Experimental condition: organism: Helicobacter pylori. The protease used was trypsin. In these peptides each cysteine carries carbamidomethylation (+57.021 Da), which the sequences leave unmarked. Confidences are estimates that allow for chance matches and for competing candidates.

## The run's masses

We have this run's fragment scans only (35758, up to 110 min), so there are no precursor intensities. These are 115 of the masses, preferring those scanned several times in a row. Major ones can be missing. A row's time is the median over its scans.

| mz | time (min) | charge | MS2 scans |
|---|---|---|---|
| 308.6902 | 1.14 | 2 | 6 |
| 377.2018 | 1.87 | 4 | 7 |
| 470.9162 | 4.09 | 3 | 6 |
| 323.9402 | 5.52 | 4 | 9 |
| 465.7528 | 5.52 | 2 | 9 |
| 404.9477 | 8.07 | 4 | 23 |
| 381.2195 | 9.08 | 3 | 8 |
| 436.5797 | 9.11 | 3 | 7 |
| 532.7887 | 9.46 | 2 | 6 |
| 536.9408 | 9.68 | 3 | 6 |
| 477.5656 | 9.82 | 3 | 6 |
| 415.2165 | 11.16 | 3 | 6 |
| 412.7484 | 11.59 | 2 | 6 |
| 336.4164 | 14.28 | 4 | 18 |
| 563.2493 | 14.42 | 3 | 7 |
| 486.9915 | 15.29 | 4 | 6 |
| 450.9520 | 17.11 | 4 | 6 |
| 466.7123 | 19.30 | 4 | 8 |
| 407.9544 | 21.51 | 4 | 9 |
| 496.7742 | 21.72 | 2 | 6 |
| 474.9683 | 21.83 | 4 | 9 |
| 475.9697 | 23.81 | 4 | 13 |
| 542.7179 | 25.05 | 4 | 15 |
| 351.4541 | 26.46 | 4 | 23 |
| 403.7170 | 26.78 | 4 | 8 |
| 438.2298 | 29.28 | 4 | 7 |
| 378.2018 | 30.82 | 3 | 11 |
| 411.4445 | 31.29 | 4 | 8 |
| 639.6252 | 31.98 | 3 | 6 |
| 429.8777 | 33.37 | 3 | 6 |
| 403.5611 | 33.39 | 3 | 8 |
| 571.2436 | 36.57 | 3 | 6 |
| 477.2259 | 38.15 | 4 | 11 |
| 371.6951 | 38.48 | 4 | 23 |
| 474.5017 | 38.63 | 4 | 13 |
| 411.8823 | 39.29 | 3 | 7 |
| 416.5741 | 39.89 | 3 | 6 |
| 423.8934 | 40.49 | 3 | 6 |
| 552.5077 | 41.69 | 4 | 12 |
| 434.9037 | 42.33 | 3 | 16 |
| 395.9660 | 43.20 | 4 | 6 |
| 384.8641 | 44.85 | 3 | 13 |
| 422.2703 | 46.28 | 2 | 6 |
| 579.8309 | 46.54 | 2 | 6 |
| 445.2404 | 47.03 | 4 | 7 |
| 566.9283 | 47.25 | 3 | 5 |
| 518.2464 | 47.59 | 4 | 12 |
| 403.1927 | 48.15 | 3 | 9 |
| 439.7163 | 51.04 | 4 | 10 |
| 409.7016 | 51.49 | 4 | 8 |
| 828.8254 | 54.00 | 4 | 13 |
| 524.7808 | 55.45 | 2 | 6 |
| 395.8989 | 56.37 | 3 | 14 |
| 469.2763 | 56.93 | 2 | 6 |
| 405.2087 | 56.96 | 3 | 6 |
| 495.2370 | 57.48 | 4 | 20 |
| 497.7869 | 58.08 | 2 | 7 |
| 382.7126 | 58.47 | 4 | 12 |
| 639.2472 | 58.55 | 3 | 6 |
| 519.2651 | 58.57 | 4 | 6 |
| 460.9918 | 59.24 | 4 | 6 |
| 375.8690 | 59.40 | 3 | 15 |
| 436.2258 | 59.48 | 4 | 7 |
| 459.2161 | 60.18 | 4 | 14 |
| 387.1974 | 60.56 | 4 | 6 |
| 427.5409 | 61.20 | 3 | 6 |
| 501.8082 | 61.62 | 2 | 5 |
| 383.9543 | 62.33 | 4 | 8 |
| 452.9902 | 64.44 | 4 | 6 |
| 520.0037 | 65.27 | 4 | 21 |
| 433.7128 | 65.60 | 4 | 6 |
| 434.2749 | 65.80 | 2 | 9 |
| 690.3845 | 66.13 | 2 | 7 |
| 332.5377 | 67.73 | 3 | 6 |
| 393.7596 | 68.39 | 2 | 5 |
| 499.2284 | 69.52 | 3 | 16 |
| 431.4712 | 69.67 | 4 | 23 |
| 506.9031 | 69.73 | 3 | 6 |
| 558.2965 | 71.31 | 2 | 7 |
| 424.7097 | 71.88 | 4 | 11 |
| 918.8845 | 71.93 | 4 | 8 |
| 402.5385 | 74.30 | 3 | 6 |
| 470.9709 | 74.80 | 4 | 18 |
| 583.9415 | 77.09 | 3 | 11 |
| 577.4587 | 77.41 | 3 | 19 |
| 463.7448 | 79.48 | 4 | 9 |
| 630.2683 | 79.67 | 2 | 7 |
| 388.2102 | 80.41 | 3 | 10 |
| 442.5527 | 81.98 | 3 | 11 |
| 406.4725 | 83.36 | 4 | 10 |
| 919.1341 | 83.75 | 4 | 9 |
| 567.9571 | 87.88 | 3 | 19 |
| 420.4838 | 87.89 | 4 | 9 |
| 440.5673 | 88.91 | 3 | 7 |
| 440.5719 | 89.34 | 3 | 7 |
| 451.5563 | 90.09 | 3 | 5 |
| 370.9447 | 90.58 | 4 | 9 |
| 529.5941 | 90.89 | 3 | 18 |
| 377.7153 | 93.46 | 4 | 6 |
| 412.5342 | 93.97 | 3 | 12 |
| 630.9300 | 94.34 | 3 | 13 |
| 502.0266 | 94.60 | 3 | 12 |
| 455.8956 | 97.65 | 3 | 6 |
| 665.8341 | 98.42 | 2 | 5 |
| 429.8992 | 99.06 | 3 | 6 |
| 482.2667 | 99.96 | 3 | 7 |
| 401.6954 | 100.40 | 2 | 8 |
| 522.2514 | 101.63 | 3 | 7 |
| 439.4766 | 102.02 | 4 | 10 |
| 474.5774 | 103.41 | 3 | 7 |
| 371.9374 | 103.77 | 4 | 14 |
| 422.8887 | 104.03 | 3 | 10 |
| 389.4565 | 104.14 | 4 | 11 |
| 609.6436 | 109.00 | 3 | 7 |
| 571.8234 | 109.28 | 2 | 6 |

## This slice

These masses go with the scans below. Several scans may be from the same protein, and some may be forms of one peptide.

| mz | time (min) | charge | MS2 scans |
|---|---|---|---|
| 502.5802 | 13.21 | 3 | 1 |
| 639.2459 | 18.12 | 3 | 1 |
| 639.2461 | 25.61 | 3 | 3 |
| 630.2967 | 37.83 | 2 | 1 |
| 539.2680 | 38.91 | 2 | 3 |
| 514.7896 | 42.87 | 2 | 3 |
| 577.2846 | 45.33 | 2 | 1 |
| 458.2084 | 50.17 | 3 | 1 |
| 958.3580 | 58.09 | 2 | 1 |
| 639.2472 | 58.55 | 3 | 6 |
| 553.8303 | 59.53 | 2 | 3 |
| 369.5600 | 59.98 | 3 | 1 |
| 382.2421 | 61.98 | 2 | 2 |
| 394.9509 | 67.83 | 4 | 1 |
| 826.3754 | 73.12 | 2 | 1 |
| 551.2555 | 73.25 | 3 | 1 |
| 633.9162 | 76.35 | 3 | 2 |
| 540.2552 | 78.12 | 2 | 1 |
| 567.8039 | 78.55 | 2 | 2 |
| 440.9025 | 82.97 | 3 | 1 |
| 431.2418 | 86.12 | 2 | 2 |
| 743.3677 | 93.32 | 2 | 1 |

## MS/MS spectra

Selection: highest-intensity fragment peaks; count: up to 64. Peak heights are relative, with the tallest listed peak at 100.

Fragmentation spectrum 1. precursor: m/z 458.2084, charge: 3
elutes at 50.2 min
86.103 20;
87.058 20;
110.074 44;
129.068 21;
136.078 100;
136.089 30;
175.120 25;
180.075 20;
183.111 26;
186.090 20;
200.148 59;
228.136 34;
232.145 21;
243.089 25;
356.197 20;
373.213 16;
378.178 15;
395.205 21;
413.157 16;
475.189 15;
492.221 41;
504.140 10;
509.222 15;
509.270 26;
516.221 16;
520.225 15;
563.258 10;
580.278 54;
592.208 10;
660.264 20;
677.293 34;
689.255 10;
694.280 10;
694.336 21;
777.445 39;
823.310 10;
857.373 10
Peptide: NIQCYNANYGR, 99%
Explained peaks:
86.103 20 = unknown;
87.058 20 = unknown;
110.074 44 = unknown;
129.068 21 = unknown;
136.078 100 = immonium Y;
136.089 30 = unknown;
175.120 25 = y1;
180.075 20 = unknown;
183.111 26 = unknown;
186.090 20 = NA internal;
200.148 59 = unknown;
228.136 34 = b2;
232.145 21 = y2;
243.089 25 = unknown;
356.197 20 = b3;
373.213 16 = unknown;
378.178 15 = y3-NH3;
395.205 21 = y3;
413.157 16 = unknown;
475.189 15 = unknown;
492.221 41 = y4-NH3;
504.140 10 = unknown;
509.222 15 = y8 2+;
509.270 26 = unknown;
516.221 16 = b4;
520.225 15 = unknown;
563.258 10 = y5-NH3;
580.278 54 = y5;
592.208 10 = unknown;
660.264 20 = unknown;
677.293 34 = y6-NH3;
689.255 10 = unknown;
694.280 10 = unknown;
694.336 21 = y6;
777.445 39 = unknown;
823.310 10 = unknown;
857.373 10 = y7

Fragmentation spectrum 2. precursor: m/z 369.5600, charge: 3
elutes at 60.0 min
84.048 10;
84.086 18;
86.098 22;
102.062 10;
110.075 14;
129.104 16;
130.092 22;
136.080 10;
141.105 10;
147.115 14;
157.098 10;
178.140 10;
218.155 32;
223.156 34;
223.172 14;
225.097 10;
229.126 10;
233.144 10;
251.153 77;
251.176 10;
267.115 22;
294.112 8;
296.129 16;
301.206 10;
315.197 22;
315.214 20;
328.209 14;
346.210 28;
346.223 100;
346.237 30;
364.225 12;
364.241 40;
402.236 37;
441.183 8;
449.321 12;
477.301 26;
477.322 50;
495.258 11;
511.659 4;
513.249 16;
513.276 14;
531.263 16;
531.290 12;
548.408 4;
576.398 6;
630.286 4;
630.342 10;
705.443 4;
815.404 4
Peptide: HLIIVESPAK, 99%
Explained peaks:
84.048 10 = unknown;
84.086 18 = unknown;
86.098 22 = immonium L/I;
102.062 10 = unknown;
110.075 14 = immonium H;
129.104 16 = y1-H2O;
130.092 22 = unknown;
136.080 10 = unknown;
141.105 10 = unknown;
147.115 14 = y1;
157.098 10 = unknown;
178.140 10 = unknown;
218.155 32 = y2;
223.156 34 = a2;
223.172 14 = unknown;
225.097 10 = unknown;
229.126 10 = unknown;
233.144 10 = b2-H2O;
251.153 77 = b2;
251.176 10 = unknown;
267.115 22 = unknown;
294.112 8 = unknown;
296.129 16 = unknown;
301.206 10 = unknown;
315.197 22 = y3;
315.214 20 = unknown;
328.209 14 = unknown;
346.210 28 = unknown;
346.223 100 = b3-H2O;
346.237 30 = unknown;
364.225 12 = unknown;
364.241 40 = b3;
402.236 37 = y4;
441.183 8 = unknown;
449.321 12 = unknown;
477.301 26 = unknown;
477.322 50 = b4;
495.258 11 = unknown;
511.659 4 = unknown;
513.249 16 = unknown;
513.276 14 = y5-H2O;
531.263 16 = unknown;
531.290 12 = y5;
548.408 4 = unknown;
576.398 6 = b5;
630.286 4 = unknown;
630.342 10 = y6;
705.443 4 = b6;
815.404 4 = unknown

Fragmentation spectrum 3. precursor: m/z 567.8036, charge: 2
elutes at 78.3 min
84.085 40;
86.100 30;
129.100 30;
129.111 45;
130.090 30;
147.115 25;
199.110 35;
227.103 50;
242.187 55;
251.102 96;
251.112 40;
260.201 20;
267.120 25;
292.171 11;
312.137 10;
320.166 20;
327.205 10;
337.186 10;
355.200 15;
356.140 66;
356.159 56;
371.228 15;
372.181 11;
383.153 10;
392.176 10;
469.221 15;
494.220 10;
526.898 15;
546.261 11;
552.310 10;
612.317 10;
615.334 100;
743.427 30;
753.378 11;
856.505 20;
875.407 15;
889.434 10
Peptide: DYLKPEELK, 99%
Explained peaks:
84.085 40 = unknown;
86.100 30 = unknown;
129.100 30 = unknown;
129.111 45 = unknown;
130.090 30 = unknown;
147.115 25 = y1;
199.110 35 = unknown;
227.103 50 = unknown;
242.187 55 = y2-H2O;
251.102 96 = a2;
251.112 40 = unknown;
260.201 20 = y2;
267.120 25 = unknown;
292.171 11 = unknown;
312.137 10 = unknown;
320.166 20 = unknown;
327.205 10 = unknown;
337.186 10 = unknown;
355.200 15 = unknown;
356.140 66 = unknown;
356.159 56 = unknown;
371.228 15 = y3-H2O;
372.181 11 = unknown;
383.153 10 = unknown;
392.176 10 = b3;
469.221 15 = unknown;
494.220 10 = unknown;
526.898 15 = unknown;
546.261 11 = unknown;
552.310 10 = unknown;
612.317 10 = unknown;
615.334 100 = y5;
743.427 30 = y6;
753.378 11 = unknown;
856.505 20 = y7;
875.407 15 = b7;
889.434 10 = unknown

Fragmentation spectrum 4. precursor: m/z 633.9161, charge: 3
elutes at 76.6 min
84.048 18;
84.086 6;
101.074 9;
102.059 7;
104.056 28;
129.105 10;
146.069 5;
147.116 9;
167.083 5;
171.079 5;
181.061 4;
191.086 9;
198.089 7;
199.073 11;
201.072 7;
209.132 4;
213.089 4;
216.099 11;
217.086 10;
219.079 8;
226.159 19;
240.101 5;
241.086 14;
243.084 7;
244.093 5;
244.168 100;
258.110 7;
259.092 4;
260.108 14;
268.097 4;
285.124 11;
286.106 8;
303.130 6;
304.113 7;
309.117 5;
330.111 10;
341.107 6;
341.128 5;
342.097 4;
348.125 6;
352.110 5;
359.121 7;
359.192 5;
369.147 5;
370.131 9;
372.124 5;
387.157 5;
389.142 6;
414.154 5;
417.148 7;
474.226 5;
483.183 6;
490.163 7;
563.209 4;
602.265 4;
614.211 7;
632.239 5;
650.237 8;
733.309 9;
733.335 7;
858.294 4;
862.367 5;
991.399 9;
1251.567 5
Peptide: MSESQSMQEEMQDDPK, 99%
Explained peaks:
84.048 18 = unknown;
84.086 6 = unknown;
101.074 9 = unknown;
102.059 7 = unknown;
104.056 28 = unknown;
129.105 10 = unknown;
146.069 5 = unknown;
147.116 9 = unknown;
167.083 5 = unknown;
171.079 5 = unknown;
181.061 4 = unknown;
191.086 9 = a2;
198.089 7 = unknown;
199.073 11 = unknown;
201.072 7 = b2-H2O;
209.132 4 = unknown;
213.089 4 = unknown;
216.099 11 = unknown;
217.086 10 = unknown;
219.079 8 = b2;
226.159 19 = unknown;
240.101 5 = unknown;
241.086 14 = unknown;
243.084 7 = unknown;
244.093 5 = unknown;
244.168 100 = y2;
258.110 7 = unknown;
259.092 4 = unknown;
260.108 14 = unknown;
268.097 4 = unknown;
285.124 11 = unknown;
286.106 8 = unknown;
303.130 6 = SQS internal;
304.113 7 = SES internal;
309.117 5 = unknown;
330.111 10 = b3-H2O;
341.107 6 = unknown;
341.128 5 = unknown;
342.097 4 = unknown;
348.125 6 = b3;
352.110 5 = unknown;
359.121 7 = QDD internal;
359.192 5 = y3;
369.147 5 = unknown;
370.131 9 = unknown;
372.124 5 = unknown;
387.157 5 = unknown;
389.142 6 = unknown;
414.154 5 = unknown;
417.148 7 = b4-H2O;
474.226 5 = y4;
483.183 6 = unknown;
490.163 7 = MQDD internal;
563.209 4 = b5;
602.265 4 = unknown;
614.211 7 = unknown;
632.239 5 = b6-H2O;
650.237 8 = b6;
733.309 9 = y6;
733.335 7 = unknown;
858.294 4 = unknown;
862.367 5 = y7;
991.399 9 = y8;
1251.567 5 = unknown

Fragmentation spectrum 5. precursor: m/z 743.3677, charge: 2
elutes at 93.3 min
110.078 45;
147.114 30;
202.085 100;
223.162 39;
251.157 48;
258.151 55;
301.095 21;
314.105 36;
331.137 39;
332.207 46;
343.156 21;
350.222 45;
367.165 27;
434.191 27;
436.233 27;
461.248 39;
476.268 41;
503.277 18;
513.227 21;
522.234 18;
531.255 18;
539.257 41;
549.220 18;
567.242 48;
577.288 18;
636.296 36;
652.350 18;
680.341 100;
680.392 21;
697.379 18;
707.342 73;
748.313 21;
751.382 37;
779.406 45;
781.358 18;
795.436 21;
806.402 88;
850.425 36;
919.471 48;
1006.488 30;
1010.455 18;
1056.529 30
Peptide: no peptide assigned

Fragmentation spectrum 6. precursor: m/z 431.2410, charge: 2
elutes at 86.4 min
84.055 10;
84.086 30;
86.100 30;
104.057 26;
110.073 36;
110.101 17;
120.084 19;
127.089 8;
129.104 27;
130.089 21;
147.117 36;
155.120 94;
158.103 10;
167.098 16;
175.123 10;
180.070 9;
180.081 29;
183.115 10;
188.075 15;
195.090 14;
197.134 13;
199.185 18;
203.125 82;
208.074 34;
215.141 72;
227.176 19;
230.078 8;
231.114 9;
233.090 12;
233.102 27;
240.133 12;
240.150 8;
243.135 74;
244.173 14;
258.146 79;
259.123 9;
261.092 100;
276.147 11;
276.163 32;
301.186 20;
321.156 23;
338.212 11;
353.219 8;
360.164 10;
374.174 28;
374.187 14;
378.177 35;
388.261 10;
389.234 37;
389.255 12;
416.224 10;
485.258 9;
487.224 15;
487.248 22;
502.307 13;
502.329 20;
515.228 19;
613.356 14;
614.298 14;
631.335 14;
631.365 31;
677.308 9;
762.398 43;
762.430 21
Peptide: VMEILEK, 50%; alternatively something unlisted, 50%
Explained peaks:
84.055 10 = unknown;
84.086 30 = unknown;
86.100 30 = unknown;
104.057 26 = unknown;
110.073 36 = unknown;
110.101 17 = unknown;
120.084 19 = unknown;
127.089 8 = unknown;
129.104 27 = unknown;
130.089 21 = unknown;
147.117 36 = unknown;
155.120 94 = unknown;
158.103 10 = unknown;
167.098 16 = unknown;
175.123 10 = unknown;
180.070 9 = unknown;
180.081 29 = unknown;
183.115 10 = unknown;
188.075 15 = unknown;
195.090 14 = unknown;
197.134 13 = unknown;
199.185 18 = unknown;
203.125 82 = a2;
208.074 34 = unknown;
215.141 72 = unknown;
227.176 19 = unknown;
230.078 8 = unknown;
231.114 9 = b2;
233.090 12 = unknown;
233.102 27 = unknown;
240.133 12 = unknown;
240.150 8 = unknown;
243.135 74 = unknown;
244.173 14 = unknown;
258.146 79 = y2-H2O;
259.123 9 = y2-NH3;
261.092 100 = unknown;
276.147 11 = unknown;
276.163 32 = unknown;
301.186 20 = unknown;
321.156 23 = unknown;
338.212 11 = unknown;
353.219 8 = unknown;
360.164 10 = b3;
374.174 28 = MEI internal;
374.187 14 = unknown;
378.177 35 = unknown;
388.261 10 = unknown;
389.234 37 = y3;
389.255 12 = unknown;
416.224 10 = unknown;
485.258 9 = EILE internal;
487.224 15 = unknown;
487.248 22 = unknown;
502.307 13 = unknown;
502.329 20 = y4;
515.228 19 = unknown;
613.356 14 = y5-H2O;
614.298 14 = unknown;
631.335 14 = unknown;
631.365 31 = y5;
677.308 9 = unknown;
762.398 43 = y6;
762.430 21 = unknown

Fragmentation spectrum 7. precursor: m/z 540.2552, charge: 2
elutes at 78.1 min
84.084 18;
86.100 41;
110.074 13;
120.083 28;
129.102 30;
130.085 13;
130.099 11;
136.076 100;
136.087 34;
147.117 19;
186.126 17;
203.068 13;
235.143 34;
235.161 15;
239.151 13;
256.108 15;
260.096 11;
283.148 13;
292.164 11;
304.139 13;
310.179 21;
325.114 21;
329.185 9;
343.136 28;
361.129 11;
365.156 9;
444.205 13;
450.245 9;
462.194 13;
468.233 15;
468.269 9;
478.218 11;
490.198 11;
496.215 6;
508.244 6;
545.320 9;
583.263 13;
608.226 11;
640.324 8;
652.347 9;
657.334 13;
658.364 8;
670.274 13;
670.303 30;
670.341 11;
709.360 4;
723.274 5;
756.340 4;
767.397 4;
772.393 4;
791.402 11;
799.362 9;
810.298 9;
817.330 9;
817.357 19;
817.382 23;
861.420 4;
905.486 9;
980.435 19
Peptide: VYFSDGTYK, 99%
Explained peaks:
84.084 18 = unknown;
86.100 41 = unknown;
110.074 13 = unknown;
120.083 28 = immonium F;
129.102 30 = y1-H2O;
130.085 13 = y1-NH3;
130.099 11 = unknown;
136.076 100 = immonium Y;
136.087 34 = unknown;
147.117 19 = unknown;
186.126 17 = unknown;
203.068 13 = unknown;
235.143 34 = a2;
235.161 15 = unknown;
239.151 13 = unknown;
256.108 15 = unknown;
260.096 11 = unknown;
283.148 13 = unknown;
292.164 11 = y2-H2O;
304.139 13 = unknown;
310.179 21 = y2;
325.114 21 = unknown;
329.185 9 = unknown;
343.136 28 = unknown;
361.129 11 = unknown;
365.156 9 = unknown;
444.205 13 = unknown;
450.245 9 = unknown;
462.194 13 = unknown;
468.233 15 = unknown;
468.269 9 = unknown;
478.218 11 = unknown;
490.198 11 = unknown;
496.215 6 = unknown;
508.244 6 = unknown;
545.320 9 = unknown;
583.263 13 = y5;
608.226 11 = unknown;
640.324 8 = unknown;
652.347 9 = unknown;
657.334 13 = unknown;
658.364 8 = unknown;
670.274 13 = unknown;
670.303 30 = y6;
670.341 11 = unknown;
709.360 4 = unknown;
723.274 5 = unknown;
756.340 4 = unknown;
767.397 4 = unknown;
772.393 4 = unknown;
791.402 11 = unknown;
799.362 9 = y7-H2O;
810.298 9 = unknown;
817.330 9 = unknown;
817.357 19 = unknown;
817.382 23 = y7;
861.420 4 = unknown;
905.486 9 = unknown;
980.435 19 = y8

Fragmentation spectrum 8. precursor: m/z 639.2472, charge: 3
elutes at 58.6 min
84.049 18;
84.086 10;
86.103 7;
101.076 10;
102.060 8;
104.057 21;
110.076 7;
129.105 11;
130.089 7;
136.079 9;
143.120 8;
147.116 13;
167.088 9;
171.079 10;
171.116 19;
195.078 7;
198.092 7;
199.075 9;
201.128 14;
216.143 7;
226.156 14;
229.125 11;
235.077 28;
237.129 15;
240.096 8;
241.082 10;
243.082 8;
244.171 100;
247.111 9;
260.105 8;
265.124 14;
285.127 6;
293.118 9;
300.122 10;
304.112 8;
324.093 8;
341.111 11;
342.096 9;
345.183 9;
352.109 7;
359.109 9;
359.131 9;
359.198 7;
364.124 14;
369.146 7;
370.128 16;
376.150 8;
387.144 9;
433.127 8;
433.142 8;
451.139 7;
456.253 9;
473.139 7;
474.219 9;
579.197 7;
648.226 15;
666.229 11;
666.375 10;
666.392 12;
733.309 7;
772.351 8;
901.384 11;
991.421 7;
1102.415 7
Compared with scan 4, this peptide measures about 15.99 Da heavier. Shared peaks include that scan's y3, y4, y6 and y8. Shifted by that mass: that scan's b2 to 235.08, b3 to 364.12, b5 to 579.20, b6 to 666.23.
Peptide: M[+15.9949]SESQSMQEEMQDDPK, 99%
Explained peaks:
84.049 18 = unknown;
84.086 10 = unknown;
86.103 7 = unknown;
101.076 10 = unknown;
102.060 8 = unknown;
104.057 21 = unknown;
110.076 7 = unknown;
129.105 11 = unknown;
130.089 7 = unknown;
136.079 9 = unknown;
143.120 8 = unknown;
147.116 13 = unknown;
167.088 9 = unknown;
171.079 10 = b2-CH4SO;
171.116 19 = unknown;
195.078 7 = unknown;
198.092 7 = unknown;
199.075 9 = unknown;
201.128 14 = unknown;
216.143 7 = unknown;
226.156 14 = y2-H2O;
229.125 11 = unknown;
235.077 28 = b2;
237.129 15 = unknown;
240.096 8 = unknown;
241.082 10 = unknown;
243.082 8 = unknown;
244.171 100 = unknown;
247.111 9 = unknown;
260.105 8 = unknown;
265.124 14 = unknown;
285.127 6 = unknown;
293.118 9 = unknown;
300.122 10 = b3-CH4SO;
304.112 8 = unknown;
324.093 8 = unknown;
341.111 11 = unknown;
342.096 9 = unknown;
345.183 9 = unknown;
352.109 7 = unknown;
359.109 9 = unknown;
359.131 9 = unknown;
359.198 7 = y3;
364.124 14 = b3;
369.146 7 = unknown;
370.128 16 = unknown;
376.150 8 = unknown;
387.144 9 = unknown;
433.127 8 = unknown;
433.142 8 = b4-H2O;
451.139 7 = unknown;
456.253 9 = unknown;
473.139 7 = unknown;
474.219 9 = y4;
579.197 7 = b5;
648.226 15 = b6-H2O;
666.229 11 = b6;
666.375 10 = unknown;
666.392 12 = unknown;
733.309 7 = y6;
772.351 8 = unknown;
901.384 11 = unknown;
991.421 7 = y8;
1102.415 7 = y9-NH3

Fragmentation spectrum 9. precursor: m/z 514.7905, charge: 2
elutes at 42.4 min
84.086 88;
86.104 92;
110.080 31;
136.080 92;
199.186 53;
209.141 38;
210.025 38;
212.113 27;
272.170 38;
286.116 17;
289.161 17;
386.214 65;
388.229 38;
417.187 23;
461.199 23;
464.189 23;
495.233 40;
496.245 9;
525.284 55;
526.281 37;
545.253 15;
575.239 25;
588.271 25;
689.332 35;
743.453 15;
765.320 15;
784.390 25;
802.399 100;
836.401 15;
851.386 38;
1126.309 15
Peptide: IILTSDNPR, 99%
Explained peaks:
84.086 88 = unknown;
86.104 92 = unknown;
110.080 31 = unknown;
136.080 92 = unknown;
199.186 53 = unknown;
209.141 38 = unknown;
210.025 38 = unknown;
212.113 27 = unknown;
272.170 38 = y2;
286.116 17 = unknown;
289.161 17 = unknown;
386.214 65 = y3;
388.229 38 = unknown;
417.187 23 = unknown;
461.199 23 = unknown;
464.189 23 = unknown;
495.233 40 = unknown;
496.245 9 = unknown;
525.284 55 = unknown;
526.281 37 = unknown;
545.253 15 = unknown;
575.239 25 = unknown;
588.271 25 = y5;
689.332 35 = y6;
743.453 15 = unknown;
765.320 15 = unknown;
784.390 25 = y7-H2O;
802.399 100 = y7;
836.401 15 = unknown;
851.386 38 = unknown;
1126.309 15 = unknown

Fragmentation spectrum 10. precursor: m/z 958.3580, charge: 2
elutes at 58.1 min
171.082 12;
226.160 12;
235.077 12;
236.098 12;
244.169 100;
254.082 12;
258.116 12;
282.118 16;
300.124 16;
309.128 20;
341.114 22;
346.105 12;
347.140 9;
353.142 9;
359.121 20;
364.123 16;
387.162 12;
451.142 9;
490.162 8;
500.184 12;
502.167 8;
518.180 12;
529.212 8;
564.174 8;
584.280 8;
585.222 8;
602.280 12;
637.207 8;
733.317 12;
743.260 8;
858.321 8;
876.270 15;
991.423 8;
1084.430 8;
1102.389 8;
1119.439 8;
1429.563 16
Same neutral mass as scan 8, in a different charge state and at about the same time. The peaks in common include scan 8's b2, b3, y6 and y8.
Peptide: M[+15.9949]SESQSMQEEMQDDPK, 90%
Explained peaks:
171.082 12 = unknown;
226.160 12 = unknown;
235.077 12 = b2;
236.098 12 = unknown;
244.169 100 = y2;
254.082 12 = unknown;
258.116 12 = unknown;
282.118 16 = unknown;
300.124 16 = b3-CH4SO;
309.128 20 = unknown;
341.114 22 = unknown;
346.105 12 = b3-H2O;
347.140 9 = QSM internal;
353.142 9 = unknown;
359.121 20 = QDD internal;
364.123 16 = b3;
387.162 12 = unknown;
451.142 9 = b4;
490.162 8 = MQDD internal;
500.184 12 = unknown;
502.167 8 = unknown;
518.180 12 = unknown;
529.212 8 = unknown;
564.174 8 = unknown;
584.280 8 = y5-H2O;
585.222 8 = unknown;
602.280 12 = y5;
637.207 8 = unknown;
733.317 12 = y6;
743.260 8 = unknown;
858.321 8 = unknown;
876.270 15 = unknown;
991.423 8 = y8;
1084.430 8 = unknown;
1102.389 8 = unknown;
1119.439 8 = b10-CH4SO;
1429.563 16 = unknown

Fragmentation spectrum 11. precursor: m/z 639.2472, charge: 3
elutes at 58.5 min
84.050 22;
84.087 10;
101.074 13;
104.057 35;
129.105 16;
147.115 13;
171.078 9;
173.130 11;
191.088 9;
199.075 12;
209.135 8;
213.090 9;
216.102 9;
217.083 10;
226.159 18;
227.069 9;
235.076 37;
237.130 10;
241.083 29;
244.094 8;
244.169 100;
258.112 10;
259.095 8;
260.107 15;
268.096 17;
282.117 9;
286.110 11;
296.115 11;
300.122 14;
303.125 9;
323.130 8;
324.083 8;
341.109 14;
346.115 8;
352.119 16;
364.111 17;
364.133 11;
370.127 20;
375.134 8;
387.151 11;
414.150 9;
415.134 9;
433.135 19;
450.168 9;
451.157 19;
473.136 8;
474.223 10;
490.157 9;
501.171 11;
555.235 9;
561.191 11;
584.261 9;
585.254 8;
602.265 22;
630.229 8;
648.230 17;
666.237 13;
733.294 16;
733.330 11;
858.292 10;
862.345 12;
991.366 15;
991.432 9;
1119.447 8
The same precursor as scan 8 and at about the same time. The peaks in common include that scan's b2, b6 and y4.
Peptide: M[+15.9949]SESQSMQEEMQDDPK, 99%
Explained peaks:
84.050 22 = unknown;
84.087 10 = unknown;
101.074 13 = unknown;
104.057 35 = unknown;
129.105 16 = unknown;
147.115 13 = y1;
171.078 9 = b2-CH4SO;
173.130 11 = unknown;
191.088 9 = unknown;
199.075 12 = unknown;
209.135 8 = unknown;
213.090 9 = unknown;
216.102 9 = unknown;
217.083 10 = unknown;
226.159 18 = unknown;
227.069 9 = unknown;
235.076 37 = b2;
237.130 10 = unknown;
241.083 29 = unknown;
244.094 8 = unknown;
244.169 100 = y2;
258.112 10 = unknown;
259.095 8 = unknown;
260.107 15 = unknown;
268.096 17 = unknown;
282.117 9 = unknown;
286.110 11 = unknown;
296.115 11 = unknown;
300.122 14 = b3-CH4SO;
303.125 9 = unknown;
323.130 8 = unknown;
324.083 8 = unknown;
341.109 14 = unknown;
346.115 8 = b3-H2O;
352.119 16 = unknown;
364.111 17 = b3;
364.133 11 = unknown;
370.127 20 = unknown;
375.134 8 = MQD internal;
387.151 11 = b4-CH4SO;
414.150 9 = unknown;
415.134 9 = unknown;
433.135 19 = b4-H2O;
450.168 9 = unknown;
451.157 19 = b4;
473.136 8 = unknown;
474.223 10 = y4;
490.157 9 = unknown;
501.171 11 = unknown;
555.235 9 = unknown;
561.191 11 = b5-H2O;
584.261 9 = y5-H2O;
585.254 8 = y5-NH3;
602.265 22 = unknown;
630.229 8 = unknown;
648.230 17 = b6-H2O;
666.237 13 = b6;
733.294 16 = y12 2+;
733.330 11 = y6;
858.292 10 = unknown;
862.345 12 = y7;
991.366 15 = unknown;
991.432 9 = unknown;
1119.447 8 = y9

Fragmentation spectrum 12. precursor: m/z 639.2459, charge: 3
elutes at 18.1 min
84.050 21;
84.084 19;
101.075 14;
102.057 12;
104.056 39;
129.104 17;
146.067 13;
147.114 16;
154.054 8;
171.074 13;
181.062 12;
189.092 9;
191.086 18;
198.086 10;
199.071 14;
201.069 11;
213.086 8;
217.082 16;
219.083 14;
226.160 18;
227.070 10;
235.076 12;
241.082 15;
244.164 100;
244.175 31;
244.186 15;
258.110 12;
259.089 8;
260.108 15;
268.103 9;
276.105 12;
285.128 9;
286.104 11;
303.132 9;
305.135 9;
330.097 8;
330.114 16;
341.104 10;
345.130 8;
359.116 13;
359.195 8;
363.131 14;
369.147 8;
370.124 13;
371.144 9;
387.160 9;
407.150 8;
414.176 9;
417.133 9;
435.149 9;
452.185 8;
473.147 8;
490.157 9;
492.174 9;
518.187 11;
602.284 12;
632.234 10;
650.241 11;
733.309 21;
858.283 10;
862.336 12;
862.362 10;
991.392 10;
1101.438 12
The same precursor as scan 11, but 40 min earlier. A modification may sit on another residue here, which would move the fragments between the two sites. Recurring here: that scan's y1, y2 and y7.
Peptide: MSESQSM[+15.9949]QEEMQDDPK, 99%
Explained peaks:
84.050 21 = unknown;
84.084 19 = unknown;
101.075 14 = unknown;
102.057 12 = unknown;
104.056 39 = unknown;
129.104 17 = unknown;
146.067 13 = unknown;
147.114 16 = y1;
154.054 8 = unknown;
171.074 13 = unknown;
181.062 12 = unknown;
189.092 9 = unknown;
191.086 18 = a2;
198.086 10 = unknown;
199.071 14 = unknown;
201.069 11 = b2-H2O;
213.086 8 = unknown;
217.082 16 = unknown;
219.083 14 = b2;
226.160 18 = unknown;
227.070 10 = unknown;
235.076 12 = unknown;
241.082 15 = unknown;
244.164 100 = y2;
244.175 31 = unknown;
244.186 15 = unknown;
258.110 12 = unknown;
259.089 8 = unknown;
260.108 15 = unknown;
268.103 9 = unknown;
276.105 12 = unknown;
285.128 9 = unknown;
286.104 11 = unknown;
303.132 9 = SQS internal;
305.135 9 = unknown;
330.097 8 = unknown;
330.114 16 = b3-H2O;
341.104 10 = unknown;
345.130 8 = unknown;
359.116 13 = unknown;
359.195 8 = y3;
363.131 14 = QSM[+15.9949] internal;
369.147 8 = unknown;
370.124 13 = unknown;
371.144 9 = unknown;
387.160 9 = unknown;
407.150 8 = unknown;
414.176 9 = unknown;
417.133 9 = unknown;
435.149 9 = b4;
452.185 8 = unknown;
473.147 8 = unknown;
490.157 9 = MQDD internal;
492.174 9 = SM[+15.9949]QE internal;
518.187 11 = QEEM internal;
602.284 12 = y5;
632.234 10 = b6-H2O;
650.241 11 = b6;
733.309 21 = y6;
858.283 10 = unknown;
862.336 12 = unknown;
862.362 10 = y7;
991.392 10 = y8;
1101.438 12 = y9-H2O

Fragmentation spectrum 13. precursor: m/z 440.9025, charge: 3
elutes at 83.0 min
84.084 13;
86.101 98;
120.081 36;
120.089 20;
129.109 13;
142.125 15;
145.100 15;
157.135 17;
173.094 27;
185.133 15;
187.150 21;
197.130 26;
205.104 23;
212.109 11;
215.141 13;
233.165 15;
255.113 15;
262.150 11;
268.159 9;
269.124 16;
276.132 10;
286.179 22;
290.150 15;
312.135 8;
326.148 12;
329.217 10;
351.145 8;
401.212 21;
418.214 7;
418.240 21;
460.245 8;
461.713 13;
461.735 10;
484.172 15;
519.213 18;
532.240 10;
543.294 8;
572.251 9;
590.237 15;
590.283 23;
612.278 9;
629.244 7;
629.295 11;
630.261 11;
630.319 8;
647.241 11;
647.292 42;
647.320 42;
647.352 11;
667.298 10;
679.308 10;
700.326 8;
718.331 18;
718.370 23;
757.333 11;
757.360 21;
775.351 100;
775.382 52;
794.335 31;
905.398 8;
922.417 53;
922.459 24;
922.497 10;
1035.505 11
Peptide: ITALFGAGGDRDK, 99%
Explained peaks:
84.084 13 = unknown;
86.101 98 = unknown;
120.081 36 = immonium F;
120.089 20 = unknown;
129.109 13 = unknown;
142.125 15 = unknown;
145.100 15 = unknown;
157.135 17 = unknown;
173.094 27 = unknown;
185.133 15 = unknown;
187.150 21 = unknown;
197.130 26 = b2-H2O;
205.104 23 = unknown;
212.109 11 = unknown;
215.141 13 = b2;
233.165 15 = unknown;
255.113 15 = unknown;
262.150 11 = unknown;
268.159 9 = unknown;
269.124 16 = unknown;
276.132 10 = unknown;
286.179 22 = b3;
290.150 15 = unknown;
312.135 8 = unknown;
326.148 12 = unknown;
329.217 10 = unknown;
351.145 8 = unknown;
401.212 21 = y3-NH3;
418.214 7 = unknown;
418.240 21 = y3;
460.245 8 = unknown;
461.713 13 = y9 2+;
461.735 10 = unknown;
484.172 15 = unknown;
519.213 18 = unknown;
532.240 10 = unknown;
543.294 8 = unknown;
572.251 9 = unknown;
590.237 15 = unknown;
590.283 23 = y5;
612.278 9 = unknown;
629.244 7 = unknown;
629.295 11 = y6-H2O;
630.261 11 = unknown;
630.319 8 = unknown;
647.241 11 = unknown;
647.292 42 = unknown;
647.320 42 = y6;
647.352 11 = unknown;
667.298 10 = unknown;
679.308 10 = unknown;
700.326 8 = y7-H2O;
718.331 18 = unknown;
718.370 23 = unknown;
757.333 11 = unknown;
757.360 21 = y8-H2O;
775.351 100 = unknown;
775.382 52 = y8;
794.335 31 = unknown;
905.398 8 = y9-NH3;
922.417 53 = unknown;
922.459 24 = unknown;
922.497 10 = unknown;
1035.505 11 = y10

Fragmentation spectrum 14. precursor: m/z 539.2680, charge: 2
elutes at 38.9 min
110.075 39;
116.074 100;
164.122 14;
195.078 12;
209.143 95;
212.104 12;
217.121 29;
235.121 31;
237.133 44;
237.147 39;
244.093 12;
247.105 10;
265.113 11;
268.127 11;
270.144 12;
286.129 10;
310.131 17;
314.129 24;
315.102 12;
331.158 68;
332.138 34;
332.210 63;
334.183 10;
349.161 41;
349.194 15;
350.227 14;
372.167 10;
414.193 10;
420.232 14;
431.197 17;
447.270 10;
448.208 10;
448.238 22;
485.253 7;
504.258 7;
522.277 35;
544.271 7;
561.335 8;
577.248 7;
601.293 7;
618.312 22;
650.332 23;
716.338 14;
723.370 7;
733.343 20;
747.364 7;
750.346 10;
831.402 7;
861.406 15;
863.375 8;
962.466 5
Peptide: NPHVLGDQTP, 99%
Explained peaks:
110.075 39 = unknown;
116.074 100 = unknown;
164.122 14 = unknown;
195.078 12 = b2-NH3;
209.143 95 = unknown;
212.104 12 = b2;
217.121 29 = y2;
235.121 31 = unknown;
237.133 44 = unknown;
237.147 39 = unknown;
244.093 12 = unknown;
247.105 10 = unknown;
265.113 11 = unknown;
268.127 11 = unknown;
270.144 12 = unknown;
286.129 10 = unknown;
310.131 17 = unknown;
314.129 24 = unknown;
315.102 12 = unknown;
331.158 68 = b3-H2O;
332.138 34 = b3-NH3;
332.210 63 = unknown;
334.183 10 = unknown;
349.161 41 = b3;
349.194 15 = unknown;
350.227 14 = unknown;
372.167 10 = unknown;
414.193 10 = unknown;
420.232 14 = unknown;
431.197 17 = b4-NH3;
447.270 10 = PHVL internal;
448.208 10 = unknown;
448.238 22 = b4;
485.253 7 = unknown;
504.258 7 = unknown;
522.277 35 = unknown;
544.271 7 = unknown;
561.335 8 = unknown;
577.248 7 = unknown;
601.293 7 = unknown;
618.312 22 = unknown;
650.332 23 = unknown;
716.338 14 = b7-NH3;
723.370 7 = unknown;
733.343 20 = unknown;
747.364 7 = unknown;
750.346 10 = unknown;
831.402 7 = unknown;
861.406 15 = b8;
863.375 8 = unknown;
962.466 5 = b9

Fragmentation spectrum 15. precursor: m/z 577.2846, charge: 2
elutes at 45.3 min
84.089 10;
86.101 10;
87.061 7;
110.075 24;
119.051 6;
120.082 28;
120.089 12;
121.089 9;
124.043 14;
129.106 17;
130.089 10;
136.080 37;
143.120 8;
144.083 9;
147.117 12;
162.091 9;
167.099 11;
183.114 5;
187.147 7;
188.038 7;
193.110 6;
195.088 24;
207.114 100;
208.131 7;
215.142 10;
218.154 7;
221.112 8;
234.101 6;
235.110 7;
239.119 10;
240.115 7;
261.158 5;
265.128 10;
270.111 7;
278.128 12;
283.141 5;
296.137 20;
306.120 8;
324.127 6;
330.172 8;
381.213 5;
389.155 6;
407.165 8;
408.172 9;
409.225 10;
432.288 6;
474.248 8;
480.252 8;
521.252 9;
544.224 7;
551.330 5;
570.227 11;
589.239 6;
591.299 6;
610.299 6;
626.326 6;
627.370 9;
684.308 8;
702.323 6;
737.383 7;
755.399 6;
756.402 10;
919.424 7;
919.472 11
Peptide: SFYEGHTLAK with an M+1 precursor, 35%; alternatively something unlisted, 65%
Explained peaks:
84.089 10 = unknown;
86.101 10 = unknown;
87.061 7 = unknown;
110.075 24 = unknown;
119.051 6 = unknown;
120.082 28 = immonium F;
120.089 12 = unknown;
121.089 9 = unknown;
124.043 14 = unknown;
129.106 17 = unknown;
130.089 10 = y1-NH3;
136.080 37 = unknown;
143.120 8 = unknown;
144.083 9 = unknown;
147.117 12 = unknown;
162.091 9 = unknown;
167.099 11 = unknown;
183.114 5 = unknown;
187.147 7 = unknown;
188.038 7 = unknown;
193.110 6 = unknown;
195.088 24 = unknown;
207.114 100 = a2;
208.131 7 = unknown;
215.142 10 = unknown;
218.154 7 = y2;
221.112 8 = unknown;
234.101 6 = unknown;
235.110 7 = b2;
239.119 10 = unknown;
240.115 7 = unknown;
261.158 5 = unknown;
265.128 10 = unknown;
270.111 7 = unknown;
278.128 12 = unknown;
283.141 5 = unknown;
296.137 20 = GHT internal;
306.120 8 = unknown;
324.127 6 = unknown;
330.172 8 = unknown;
381.213 5 = unknown;
389.155 6 = unknown;
407.165 8 = unknown;
408.172 9 = unknown;
409.225 10 = unknown;
432.288 6 = y4;
474.248 8 = unknown;
480.252 8 = unknown;
521.252 9 = unknown;
544.224 7 = unknown;
551.330 5 = y5-H2O;
570.227 11 = unknown;
589.239 6 = unknown;
591.299 6 = unknown;
610.299 6 = unknown;
626.326 6 = unknown;
627.370 9 = unknown;
684.308 8 = unknown;
702.323 6 = unknown;
737.383 7 = y7-H2O;
755.399 6 = y7;
756.402 10 = y7 iso1;
919.424 7 = unknown;
919.472 11 = unknown

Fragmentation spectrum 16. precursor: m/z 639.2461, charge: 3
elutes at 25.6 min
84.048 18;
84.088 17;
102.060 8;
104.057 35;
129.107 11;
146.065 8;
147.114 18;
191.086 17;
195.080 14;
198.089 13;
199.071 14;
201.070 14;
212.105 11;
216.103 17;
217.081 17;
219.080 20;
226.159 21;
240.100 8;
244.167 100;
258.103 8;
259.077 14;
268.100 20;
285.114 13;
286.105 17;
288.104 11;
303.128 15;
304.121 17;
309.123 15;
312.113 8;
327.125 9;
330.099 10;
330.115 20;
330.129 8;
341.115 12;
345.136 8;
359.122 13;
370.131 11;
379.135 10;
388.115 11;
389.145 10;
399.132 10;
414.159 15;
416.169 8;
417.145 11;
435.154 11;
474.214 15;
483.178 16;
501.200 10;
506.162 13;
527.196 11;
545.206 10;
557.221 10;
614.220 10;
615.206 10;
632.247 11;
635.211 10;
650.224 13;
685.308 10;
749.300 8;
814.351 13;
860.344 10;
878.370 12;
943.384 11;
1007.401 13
Same precursor as scan 12, but 7 min later. A modification may sit on another residue here, which would move the fragments between the two sites. Shared peaks include scan 12's b2, b4, y1 and y2.
Peptide: MSESQSMQEEM[+15.9949]QDDPK, 99%
Explained peaks:
84.048 18 = unknown;
84.088 17 = unknown;
102.060 8 = unknown;
104.057 35 = unknown;
129.107 11 = unknown;
146.065 8 = unknown;
147.114 18 = y1;
191.086 17 = a2;
195.080 14 = unknown;
198.089 13 = unknown;
199.071 14 = unknown;
201.070 14 = b2-H2O;
212.105 11 = unknown;
216.103 17 = unknown;
217.081 17 = unknown;
219.080 20 = b2;
226.159 21 = unknown;
240.100 8 = unknown;
244.167 100 = y2;
258.103 8 = unknown;
259.077 14 = unknown;
268.100 20 = unknown;
285.114 13 = unknown;
286.105 17 = unknown;
288.104 11 = unknown;
303.128 15 = unknown;
304.121 17 = unknown;
309.123 15 = unknown;
312.113 8 = unknown;
327.125 9 = unknown;
330.099 10 = unknown;
330.115 20 = b3-H2O;
330.129 8 = unknown;
341.115 12 = unknown;
345.136 8 = unknown;
359.122 13 = QDD internal;
370.131 11 = unknown;
379.135 10 = unknown;
388.115 11 = unknown;
389.145 10 = unknown;
399.132 10 = unknown;
414.159 15 = unknown;
416.169 8 = unknown;
417.145 11 = b4-H2O;
435.154 11 = b4;
474.214 15 = y4;
483.178 16 = unknown;
501.200 10 = unknown;
506.162 13 = unknown;
527.196 11 = unknown;
545.206 10 = b5-H2O;
557.221 10 = unknown;
614.220 10 = unknown;
615.206 10 = unknown;
632.247 11 = unknown;
635.211 10 = unknown;
650.224 13 = unknown;
685.308 10 = unknown;
749.300 8 = y6;
814.351 13 = unknown;
860.344 10 = y7-H2O;
878.370 12 = y7;
943.384 11 = unknown;
1007.401 13 = y8

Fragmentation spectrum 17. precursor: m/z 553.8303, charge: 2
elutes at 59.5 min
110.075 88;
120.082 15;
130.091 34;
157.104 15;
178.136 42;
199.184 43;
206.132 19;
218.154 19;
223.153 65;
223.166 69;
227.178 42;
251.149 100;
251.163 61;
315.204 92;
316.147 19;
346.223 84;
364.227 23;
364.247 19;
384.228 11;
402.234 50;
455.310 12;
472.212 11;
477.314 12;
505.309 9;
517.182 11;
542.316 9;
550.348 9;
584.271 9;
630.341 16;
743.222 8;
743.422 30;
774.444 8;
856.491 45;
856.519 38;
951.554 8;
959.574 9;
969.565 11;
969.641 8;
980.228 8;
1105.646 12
The same neutral mass as scan 2, at another charge and at about the same time. Shared peaks include that scan's b2, b4, y2, y3, y4 and y6.
Peptide: HLIIVESPAK, 99%
Explained peaks:
110.075 88 = unknown;
120.082 15 = unknown;
130.091 34 = unknown;
157.104 15 = unknown;
178.136 42 = unknown;
199.184 43 = unknown;
206.132 19 = unknown;
218.154 19 = y2;
223.153 65 = a2;
223.166 69 = unknown;
227.178 42 = unknown;
251.149 100 = b2;
251.163 61 = unknown;
315.204 92 = y3;
316.147 19 = VES internal;
346.223 84 = b3-H2O;
364.227 23 = unknown;
364.247 19 = unknown;
384.228 11 = y4-H2O;
402.234 50 = y4;
455.310 12 = unknown;
472.212 11 = unknown;
477.314 12 = b4;
505.309 9 = unknown;
517.182 11 = unknown;
542.316 9 = unknown;
550.348 9 = unknown;
584.271 9 = unknown;
630.341 16 = y6;
743.222 8 = unknown;
743.422 30 = y7;
774.444 8 = b7-H2O;
856.491 45 = unknown;
856.519 38 = y8;
951.554 8 = unknown;
959.574 9 = unknown;
969.565 11 = unknown;
969.641 8 = unknown;
980.228 8 = unknown;
1105.646 12 = unknown

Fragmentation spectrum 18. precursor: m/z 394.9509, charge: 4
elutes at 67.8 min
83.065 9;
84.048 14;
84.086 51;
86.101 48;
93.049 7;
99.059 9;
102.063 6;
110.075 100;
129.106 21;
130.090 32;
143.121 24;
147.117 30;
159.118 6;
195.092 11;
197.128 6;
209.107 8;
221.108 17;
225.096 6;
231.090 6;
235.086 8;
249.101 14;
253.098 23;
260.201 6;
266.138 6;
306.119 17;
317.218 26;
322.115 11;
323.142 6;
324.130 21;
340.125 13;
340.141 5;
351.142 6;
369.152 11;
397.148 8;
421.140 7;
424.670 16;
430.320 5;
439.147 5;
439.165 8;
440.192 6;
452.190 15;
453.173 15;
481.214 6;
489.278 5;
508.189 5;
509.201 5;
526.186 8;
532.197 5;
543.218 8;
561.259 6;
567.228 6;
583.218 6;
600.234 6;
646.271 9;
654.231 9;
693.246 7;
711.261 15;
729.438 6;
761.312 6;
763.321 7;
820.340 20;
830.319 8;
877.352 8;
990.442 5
Peptide: ASVCVDESLLENIK, 60%; alternatively something unlisted, 40%
Explained peaks:
83.065 9 = unknown;
84.048 14 = unknown;
84.086 51 = unknown;
86.101 48 = unknown;
93.049 7 = unknown;
99.059 9 = unknown;
102.063 6 = unknown;
110.075 100 = unknown;
129.106 21 = unknown;
130.090 32 = unknown;
143.121 24 = unknown;
147.117 30 = unknown;
159.118 6 = unknown;
195.092 11 = unknown;
197.128 6 = unknown;
209.107 8 = unknown;
221.108 17 = unknown;
225.096 6 = unknown;
231.090 6 = unknown;
235.086 8 = unknown;
249.101 14 = unknown;
253.098 23 = unknown;
260.201 6 = y2;
266.138 6 = unknown;
306.119 17 = unknown;
317.218 26 = unknown;
322.115 11 = unknown;
323.142 6 = unknown;
324.130 21 = unknown;
340.125 13 = unknown;
340.141 5 = unknown;
351.142 6 = unknown;
369.152 11 = unknown;
397.148 8 = unknown;
421.140 7 = unknown;
424.670 16 = unknown;
430.320 5 = unknown;
439.147 5 = unknown;
439.165 8 = unknown;
440.192 6 = unknown;
452.190 15 = unknown;
453.173 15 = unknown;
481.214 6 = unknown;
489.278 5 = unknown;
508.189 5 = unknown;
509.201 5 = unknown;
526.186 8 = unknown;
532.197 5 = unknown;
543.218 8 = unknown;
561.259 6 = unknown;
567.228 6 = unknown;
583.218 6 = unknown;
600.234 6 = unknown;
646.271 9 = unknown;
654.231 9 = unknown;
693.246 7 = unknown;
711.261 15 = unknown;
729.438 6 = y6;
761.312 6 = b7;
763.321 7 = unknown;
820.340 20 = unknown;
830.319 8 = b8-H2O;
877.352 8 = unknown;
990.442 5 = unknown

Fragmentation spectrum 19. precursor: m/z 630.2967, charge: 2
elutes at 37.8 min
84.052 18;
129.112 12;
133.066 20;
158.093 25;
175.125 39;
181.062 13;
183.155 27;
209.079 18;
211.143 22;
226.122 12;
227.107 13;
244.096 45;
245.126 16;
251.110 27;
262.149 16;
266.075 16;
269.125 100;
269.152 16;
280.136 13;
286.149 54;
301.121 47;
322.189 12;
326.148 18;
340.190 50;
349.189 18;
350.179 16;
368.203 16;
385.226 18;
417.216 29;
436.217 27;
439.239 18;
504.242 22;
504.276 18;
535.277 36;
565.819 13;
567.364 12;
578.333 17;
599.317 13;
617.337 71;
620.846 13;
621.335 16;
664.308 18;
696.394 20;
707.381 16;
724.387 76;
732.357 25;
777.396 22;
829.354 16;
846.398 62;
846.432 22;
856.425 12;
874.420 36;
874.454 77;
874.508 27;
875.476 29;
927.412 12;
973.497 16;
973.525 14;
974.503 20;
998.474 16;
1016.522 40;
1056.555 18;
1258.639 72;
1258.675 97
Peptide: DQGINDLSGGQR, 99%
Explained peaks:
84.052 18 = unknown;
129.112 12 = immonium R;
133.066 20 = unknown;
158.093 25 = y1-NH3;
175.125 39 = unknown;
181.062 13 = unknown;
183.155 27 = unknown;
209.079 18 = unknown;
211.143 22 = unknown;
226.122 12 = unknown;
227.107 13 = unknown;
244.096 45 = b2;
245.126 16 = unknown;
251.110 27 = unknown;
262.149 16 = unknown;
266.075 16 = unknown;
269.125 100 = unknown;
269.152 16 = unknown;
280.136 13 = unknown;
286.149 54 = y2-NH3;
301.121 47 = unknown;
322.189 12 = unknown;
326.148 18 = unknown;
340.190 50 = unknown;
349.189 18 = unknown;
350.179 16 = unknown;
368.203 16 = unknown;
385.226 18 = unknown;
417.216 29 = y4;
436.217 27 = unknown;
439.239 18 = unknown;
504.242 22 = y5;
504.276 18 = unknown;
535.277 36 = unknown;
565.819 13 = unknown;
567.364 12 = unknown;
578.333 17 = unknown;
599.317 13 = y6-H2O;
617.337 71 = y6;
620.846 13 = unknown;
621.335 16 = unknown;
664.308 18 = unknown;
696.394 20 = unknown;
707.381 16 = unknown;
724.387 76 = unknown;
732.357 25 = y7;
777.396 22 = unknown;
829.354 16 = unknown;
846.398 62 = y8;
846.432 22 = unknown;
856.425 12 = unknown;
874.420 36 = unknown;
874.454 77 = unknown;
874.508 27 = unknown;
875.476 29 = unknown;
927.412 12 = unknown;
973.497 16 = unknown;
973.525 14 = unknown;
974.503 20 = unknown;
998.474 16 = y10-H2O;
1016.522 40 = y10;
1056.555 18 = unknown;
1258.639 72 = unknown;
1258.675 97 = unknown

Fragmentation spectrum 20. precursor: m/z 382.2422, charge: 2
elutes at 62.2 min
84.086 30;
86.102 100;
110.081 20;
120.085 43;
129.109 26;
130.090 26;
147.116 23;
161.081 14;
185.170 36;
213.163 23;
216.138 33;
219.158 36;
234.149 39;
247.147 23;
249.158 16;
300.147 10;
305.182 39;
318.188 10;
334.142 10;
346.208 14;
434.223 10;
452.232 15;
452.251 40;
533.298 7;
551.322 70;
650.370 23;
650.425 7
Peptide: IVVFASK, 99%
Explained peaks:
84.086 30 = unknown;
86.102 100 = unknown;
110.081 20 = unknown;
120.085 43 = unknown;
129.109 26 = unknown;
130.090 26 = y1-NH3;
147.116 23 = y1;
161.081 14 = unknown;
185.170 36 = a2;
213.163 23 = b2;
216.138 33 = y2-H2O;
219.158 36 = unknown;
234.149 39 = y2;
247.147 23 = unknown;
249.158 16 = unknown;
300.147 10 = unknown;
305.182 39 = y3;
318.188 10 = unknown;
334.142 10 = unknown;
346.208 14 = unknown;
434.223 10 = unknown;
452.232 15 = unknown;
452.251 40 = y4;
533.298 7 = y5-H2O;
551.322 70 = y5;
650.370 23 = unknown;
650.425 7 = unknown

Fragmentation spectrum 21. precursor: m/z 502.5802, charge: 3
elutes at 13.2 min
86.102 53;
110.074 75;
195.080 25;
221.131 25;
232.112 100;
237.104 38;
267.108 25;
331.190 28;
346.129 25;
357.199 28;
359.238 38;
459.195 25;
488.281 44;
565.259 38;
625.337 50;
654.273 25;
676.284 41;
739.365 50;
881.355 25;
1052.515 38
Peptide: CVGHAEINHEALR, 75%; alternatively CVGHAEINHEAIR, 15%
Leucine and isoleucine cannot be told apart here.
Explained peaks for the first candidate:
86.102 53 = unknown;
110.074 75 = immonium H;
195.080 25 = unknown;
221.131 25 = unknown;
232.112 100 = a2;
237.104 38 = unknown;
267.108 25 = HE internal;
331.190 28 = unknown;
346.129 25 = unknown;
357.199 28 = unknown;
359.238 38 = y3;
459.195 25 = unknown;
488.281 44 = y4;
565.259 38 = unknown;
625.337 50 = y5;
654.273 25 = b6;
676.284 41 = unknown;
739.365 50 = unknown;
881.355 25 = unknown;
1052.515 38 = unknown

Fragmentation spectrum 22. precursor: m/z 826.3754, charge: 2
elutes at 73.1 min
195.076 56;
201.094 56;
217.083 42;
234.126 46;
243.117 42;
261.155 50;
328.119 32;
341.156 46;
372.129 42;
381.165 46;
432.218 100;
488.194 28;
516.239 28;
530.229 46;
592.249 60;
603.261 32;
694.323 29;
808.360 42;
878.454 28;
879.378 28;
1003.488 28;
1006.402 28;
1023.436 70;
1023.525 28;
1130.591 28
Peptide: IAETDVSGANFDGNNK, 90%
Explained peaks:
195.076 56 = unknown;
201.094 56 = unknown;
217.083 42 = unknown;
234.126 46 = unknown;
243.117 42 = unknown;
261.155 50 = y2;
328.119 32 = unknown;
341.156 46 = unknown;
372.129 42 = unknown;
381.165 46 = unknown;
432.218 100 = y4;
488.194 28 = unknown;
516.239 28 = unknown;
530.229 46 = y5-NH3;
592.249 60 = unknown;
603.261 32 = unknown;
694.323 29 = y6;
808.360 42 = y7;
878.454 28 = unknown;
879.378 28 = y8;
1003.488 28 = unknown;
1006.402 28 = unknown;
1023.436 70 = y10;
1023.525 28 = unknown;
1130.591 28 = unknown

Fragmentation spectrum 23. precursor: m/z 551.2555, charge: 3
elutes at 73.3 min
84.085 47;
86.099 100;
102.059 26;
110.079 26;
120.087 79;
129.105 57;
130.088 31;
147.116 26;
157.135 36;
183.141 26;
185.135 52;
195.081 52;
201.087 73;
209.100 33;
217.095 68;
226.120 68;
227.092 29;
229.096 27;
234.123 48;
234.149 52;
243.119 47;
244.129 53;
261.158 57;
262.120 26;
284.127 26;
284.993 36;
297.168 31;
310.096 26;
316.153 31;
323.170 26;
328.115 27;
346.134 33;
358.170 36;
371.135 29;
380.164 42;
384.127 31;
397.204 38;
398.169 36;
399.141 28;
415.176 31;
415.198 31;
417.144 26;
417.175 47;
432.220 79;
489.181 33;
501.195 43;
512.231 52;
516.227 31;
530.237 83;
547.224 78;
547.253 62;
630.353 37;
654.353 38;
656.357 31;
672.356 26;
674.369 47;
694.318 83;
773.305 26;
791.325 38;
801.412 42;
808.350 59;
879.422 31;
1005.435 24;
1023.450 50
Same neutral mass as scan 22, at another charge and at about the same time. The peaks in common include that scan's y2, y4, y6, y7 and y10.
Peptide: IAETDVSGANFDGNNK, 90%
Explained peaks:
84.085 47 = unknown;
86.099 100 = immonium L/I;
102.059 26 = unknown;
110.079 26 = unknown;
120.087 79 = unknown;
129.105 57 = unknown;
130.088 31 = y1-NH3;
147.116 26 = unknown;
157.135 36 = a2;
183.141 26 = unknown;
185.135 52 = unknown;
195.081 52 = unknown;
201.087 73 = unknown;
209.100 33 = unknown;
217.095 68 = unknown;
226.120 68 = unknown;
227.092 29 = unknown;
229.096 27 = unknown;
234.123 48 = unknown;
234.149 52 = unknown;
243.119 47 = unknown;
244.129 53 = y2-NH3;
261.158 57 = y2;
262.120 26 = unknown;
284.127 26 = unknown;
284.993 36 = unknown;
297.168 31 = unknown;
310.096 26 = unknown;
316.153 31 = TDV internal;
323.170 26 = unknown;
328.115 27 = unknown;
346.134 33 = unknown;
358.170 36 = y3-NH3;
371.135 29 = unknown;
380.164 42 = unknown;
384.127 31 = unknown;
397.204 38 = b4-H2O;
398.169 36 = unknown;
399.141 28 = unknown;
415.176 31 = unknown;
415.198 31 = y4-NH3;
417.144 26 = unknown;
417.175 47 = unknown;
432.220 79 = y4;
489.181 33 = unknown;
501.195 43 = unknown;
512.231 52 = y10 2+;
516.227 31 = unknown;
530.237 83 = b5;
547.224 78 = unknown;
547.253 62 = y5;
630.353 37 = unknown;
654.353 38 = unknown;
656.357 31 = unknown;
672.356 26 = unknown;
674.369 47 = unknown;
694.318 83 = y6;
773.305 26 = unknown;
791.325 38 = y7-NH3;
801.412 42 = unknown;
808.350 59 = y7;
879.422 31 = unknown;
1005.435 24 = y10-H2O;
1023.450 50 = y10

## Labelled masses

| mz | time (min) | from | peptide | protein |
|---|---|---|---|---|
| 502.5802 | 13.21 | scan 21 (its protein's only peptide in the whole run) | CVGHAEINHEALR (I or L uncertain) | Cytosine-specific methyltransferase (A0AAW8XF48) (rests on one peptide) |
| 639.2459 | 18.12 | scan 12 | MSESQSM[+15.9949]QEEMQDDPK | DUF417 domain-containing protein (A0ABD6HTA9) |
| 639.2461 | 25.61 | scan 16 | MSESQSMQEEM[+15.9949]QDDPK | DUF417 domain-containing protein (A0ABD6HTA9) |
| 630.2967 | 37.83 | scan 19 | DQGINDLSGGQR | HP_0888 (or a close relative) |
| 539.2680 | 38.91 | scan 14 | NPHVLGDQTP | RNA-binding protein (A0ABD6QWZ2) |
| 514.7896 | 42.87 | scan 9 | IILTSDNPR | murE |
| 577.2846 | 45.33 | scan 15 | SFYEGHTLAK with an M+1 precursor (only a guess) | a variant or close relative of Malonyl CoA-acyl carrier protein transacylase (A0ABD4B7J0), if the peptide is right |
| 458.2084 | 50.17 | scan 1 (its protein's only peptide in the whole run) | NIQCYNANYGR | HP_1042 (rests on one peptide) |
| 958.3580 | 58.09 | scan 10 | M[+15.9949]SESQSMQEEMQDDPK | DUF417 domain-containing protein (A0ABD6HTA9) |
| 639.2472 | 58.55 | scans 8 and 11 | M[+15.9949]SESQSMQEEMQDDPK | DUF417 domain-containing protein (A0ABD6HTA9) |
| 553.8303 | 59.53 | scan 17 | HLIIVESPAK | topA |
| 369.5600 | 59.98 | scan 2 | HLIIVESPAK | topA |
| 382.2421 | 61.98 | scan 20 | IVVFASK | RNA-binding protein (A0ABD6QWZ2) |
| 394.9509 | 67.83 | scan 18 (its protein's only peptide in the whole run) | ASVCVDESLLENIK (uncertain) | csrA, if the peptide is right (rests on one peptide) |
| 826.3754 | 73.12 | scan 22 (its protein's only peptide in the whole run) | IAETDVSGANFDGNNK | Basal-body rod modification protein FlgD (A0ABD6QW39) (rests on one peptide) |
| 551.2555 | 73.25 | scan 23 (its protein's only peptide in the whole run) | IAETDVSGANFDGNNK | Basal-body rod modification protein FlgD (A0ABD6QW39) (rests on one peptide) |
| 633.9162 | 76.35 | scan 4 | MSESQSMQEEMQDDPK | DUF417 domain-containing protein (A0ABD6HTA9) |
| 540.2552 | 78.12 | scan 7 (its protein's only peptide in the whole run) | VYFSDGTYK | Periplasmic protein (A0A7K1NZN4) (rests on one peptide) |
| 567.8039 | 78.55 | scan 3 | DYLKPEELK | topA |
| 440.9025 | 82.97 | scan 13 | ITALFGAGGDRDK | murE |
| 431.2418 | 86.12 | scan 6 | VMEILEK (only a guess) | a variant or close relative of topA, if the peptide is right |
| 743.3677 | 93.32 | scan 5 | no label | - |

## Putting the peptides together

- Scans 2, 3 and 17: 2 peptides of DNA topoisomerase 1 (topA, Q9ZMV7). These scans cover residues 3-12 and 361-369 of its 736 residues. Scan 6 may belong here too.
- Scans 9 and 13: 2 peptides of UDP-N-acetylmuramoyl-L-alanyl-D-glutamate--2,6-diaminopimelate ligase (murE, A0A6F8ES83). These scans cover residues 330-342 and 359-367 of its 447 residues.
- Scans 14 and 20: 2 peptides of RNA-binding protein (B0X56_04705, A0ABD6QWZ2). These scans cover residues 95-101 and 106-115 of its 115 residues.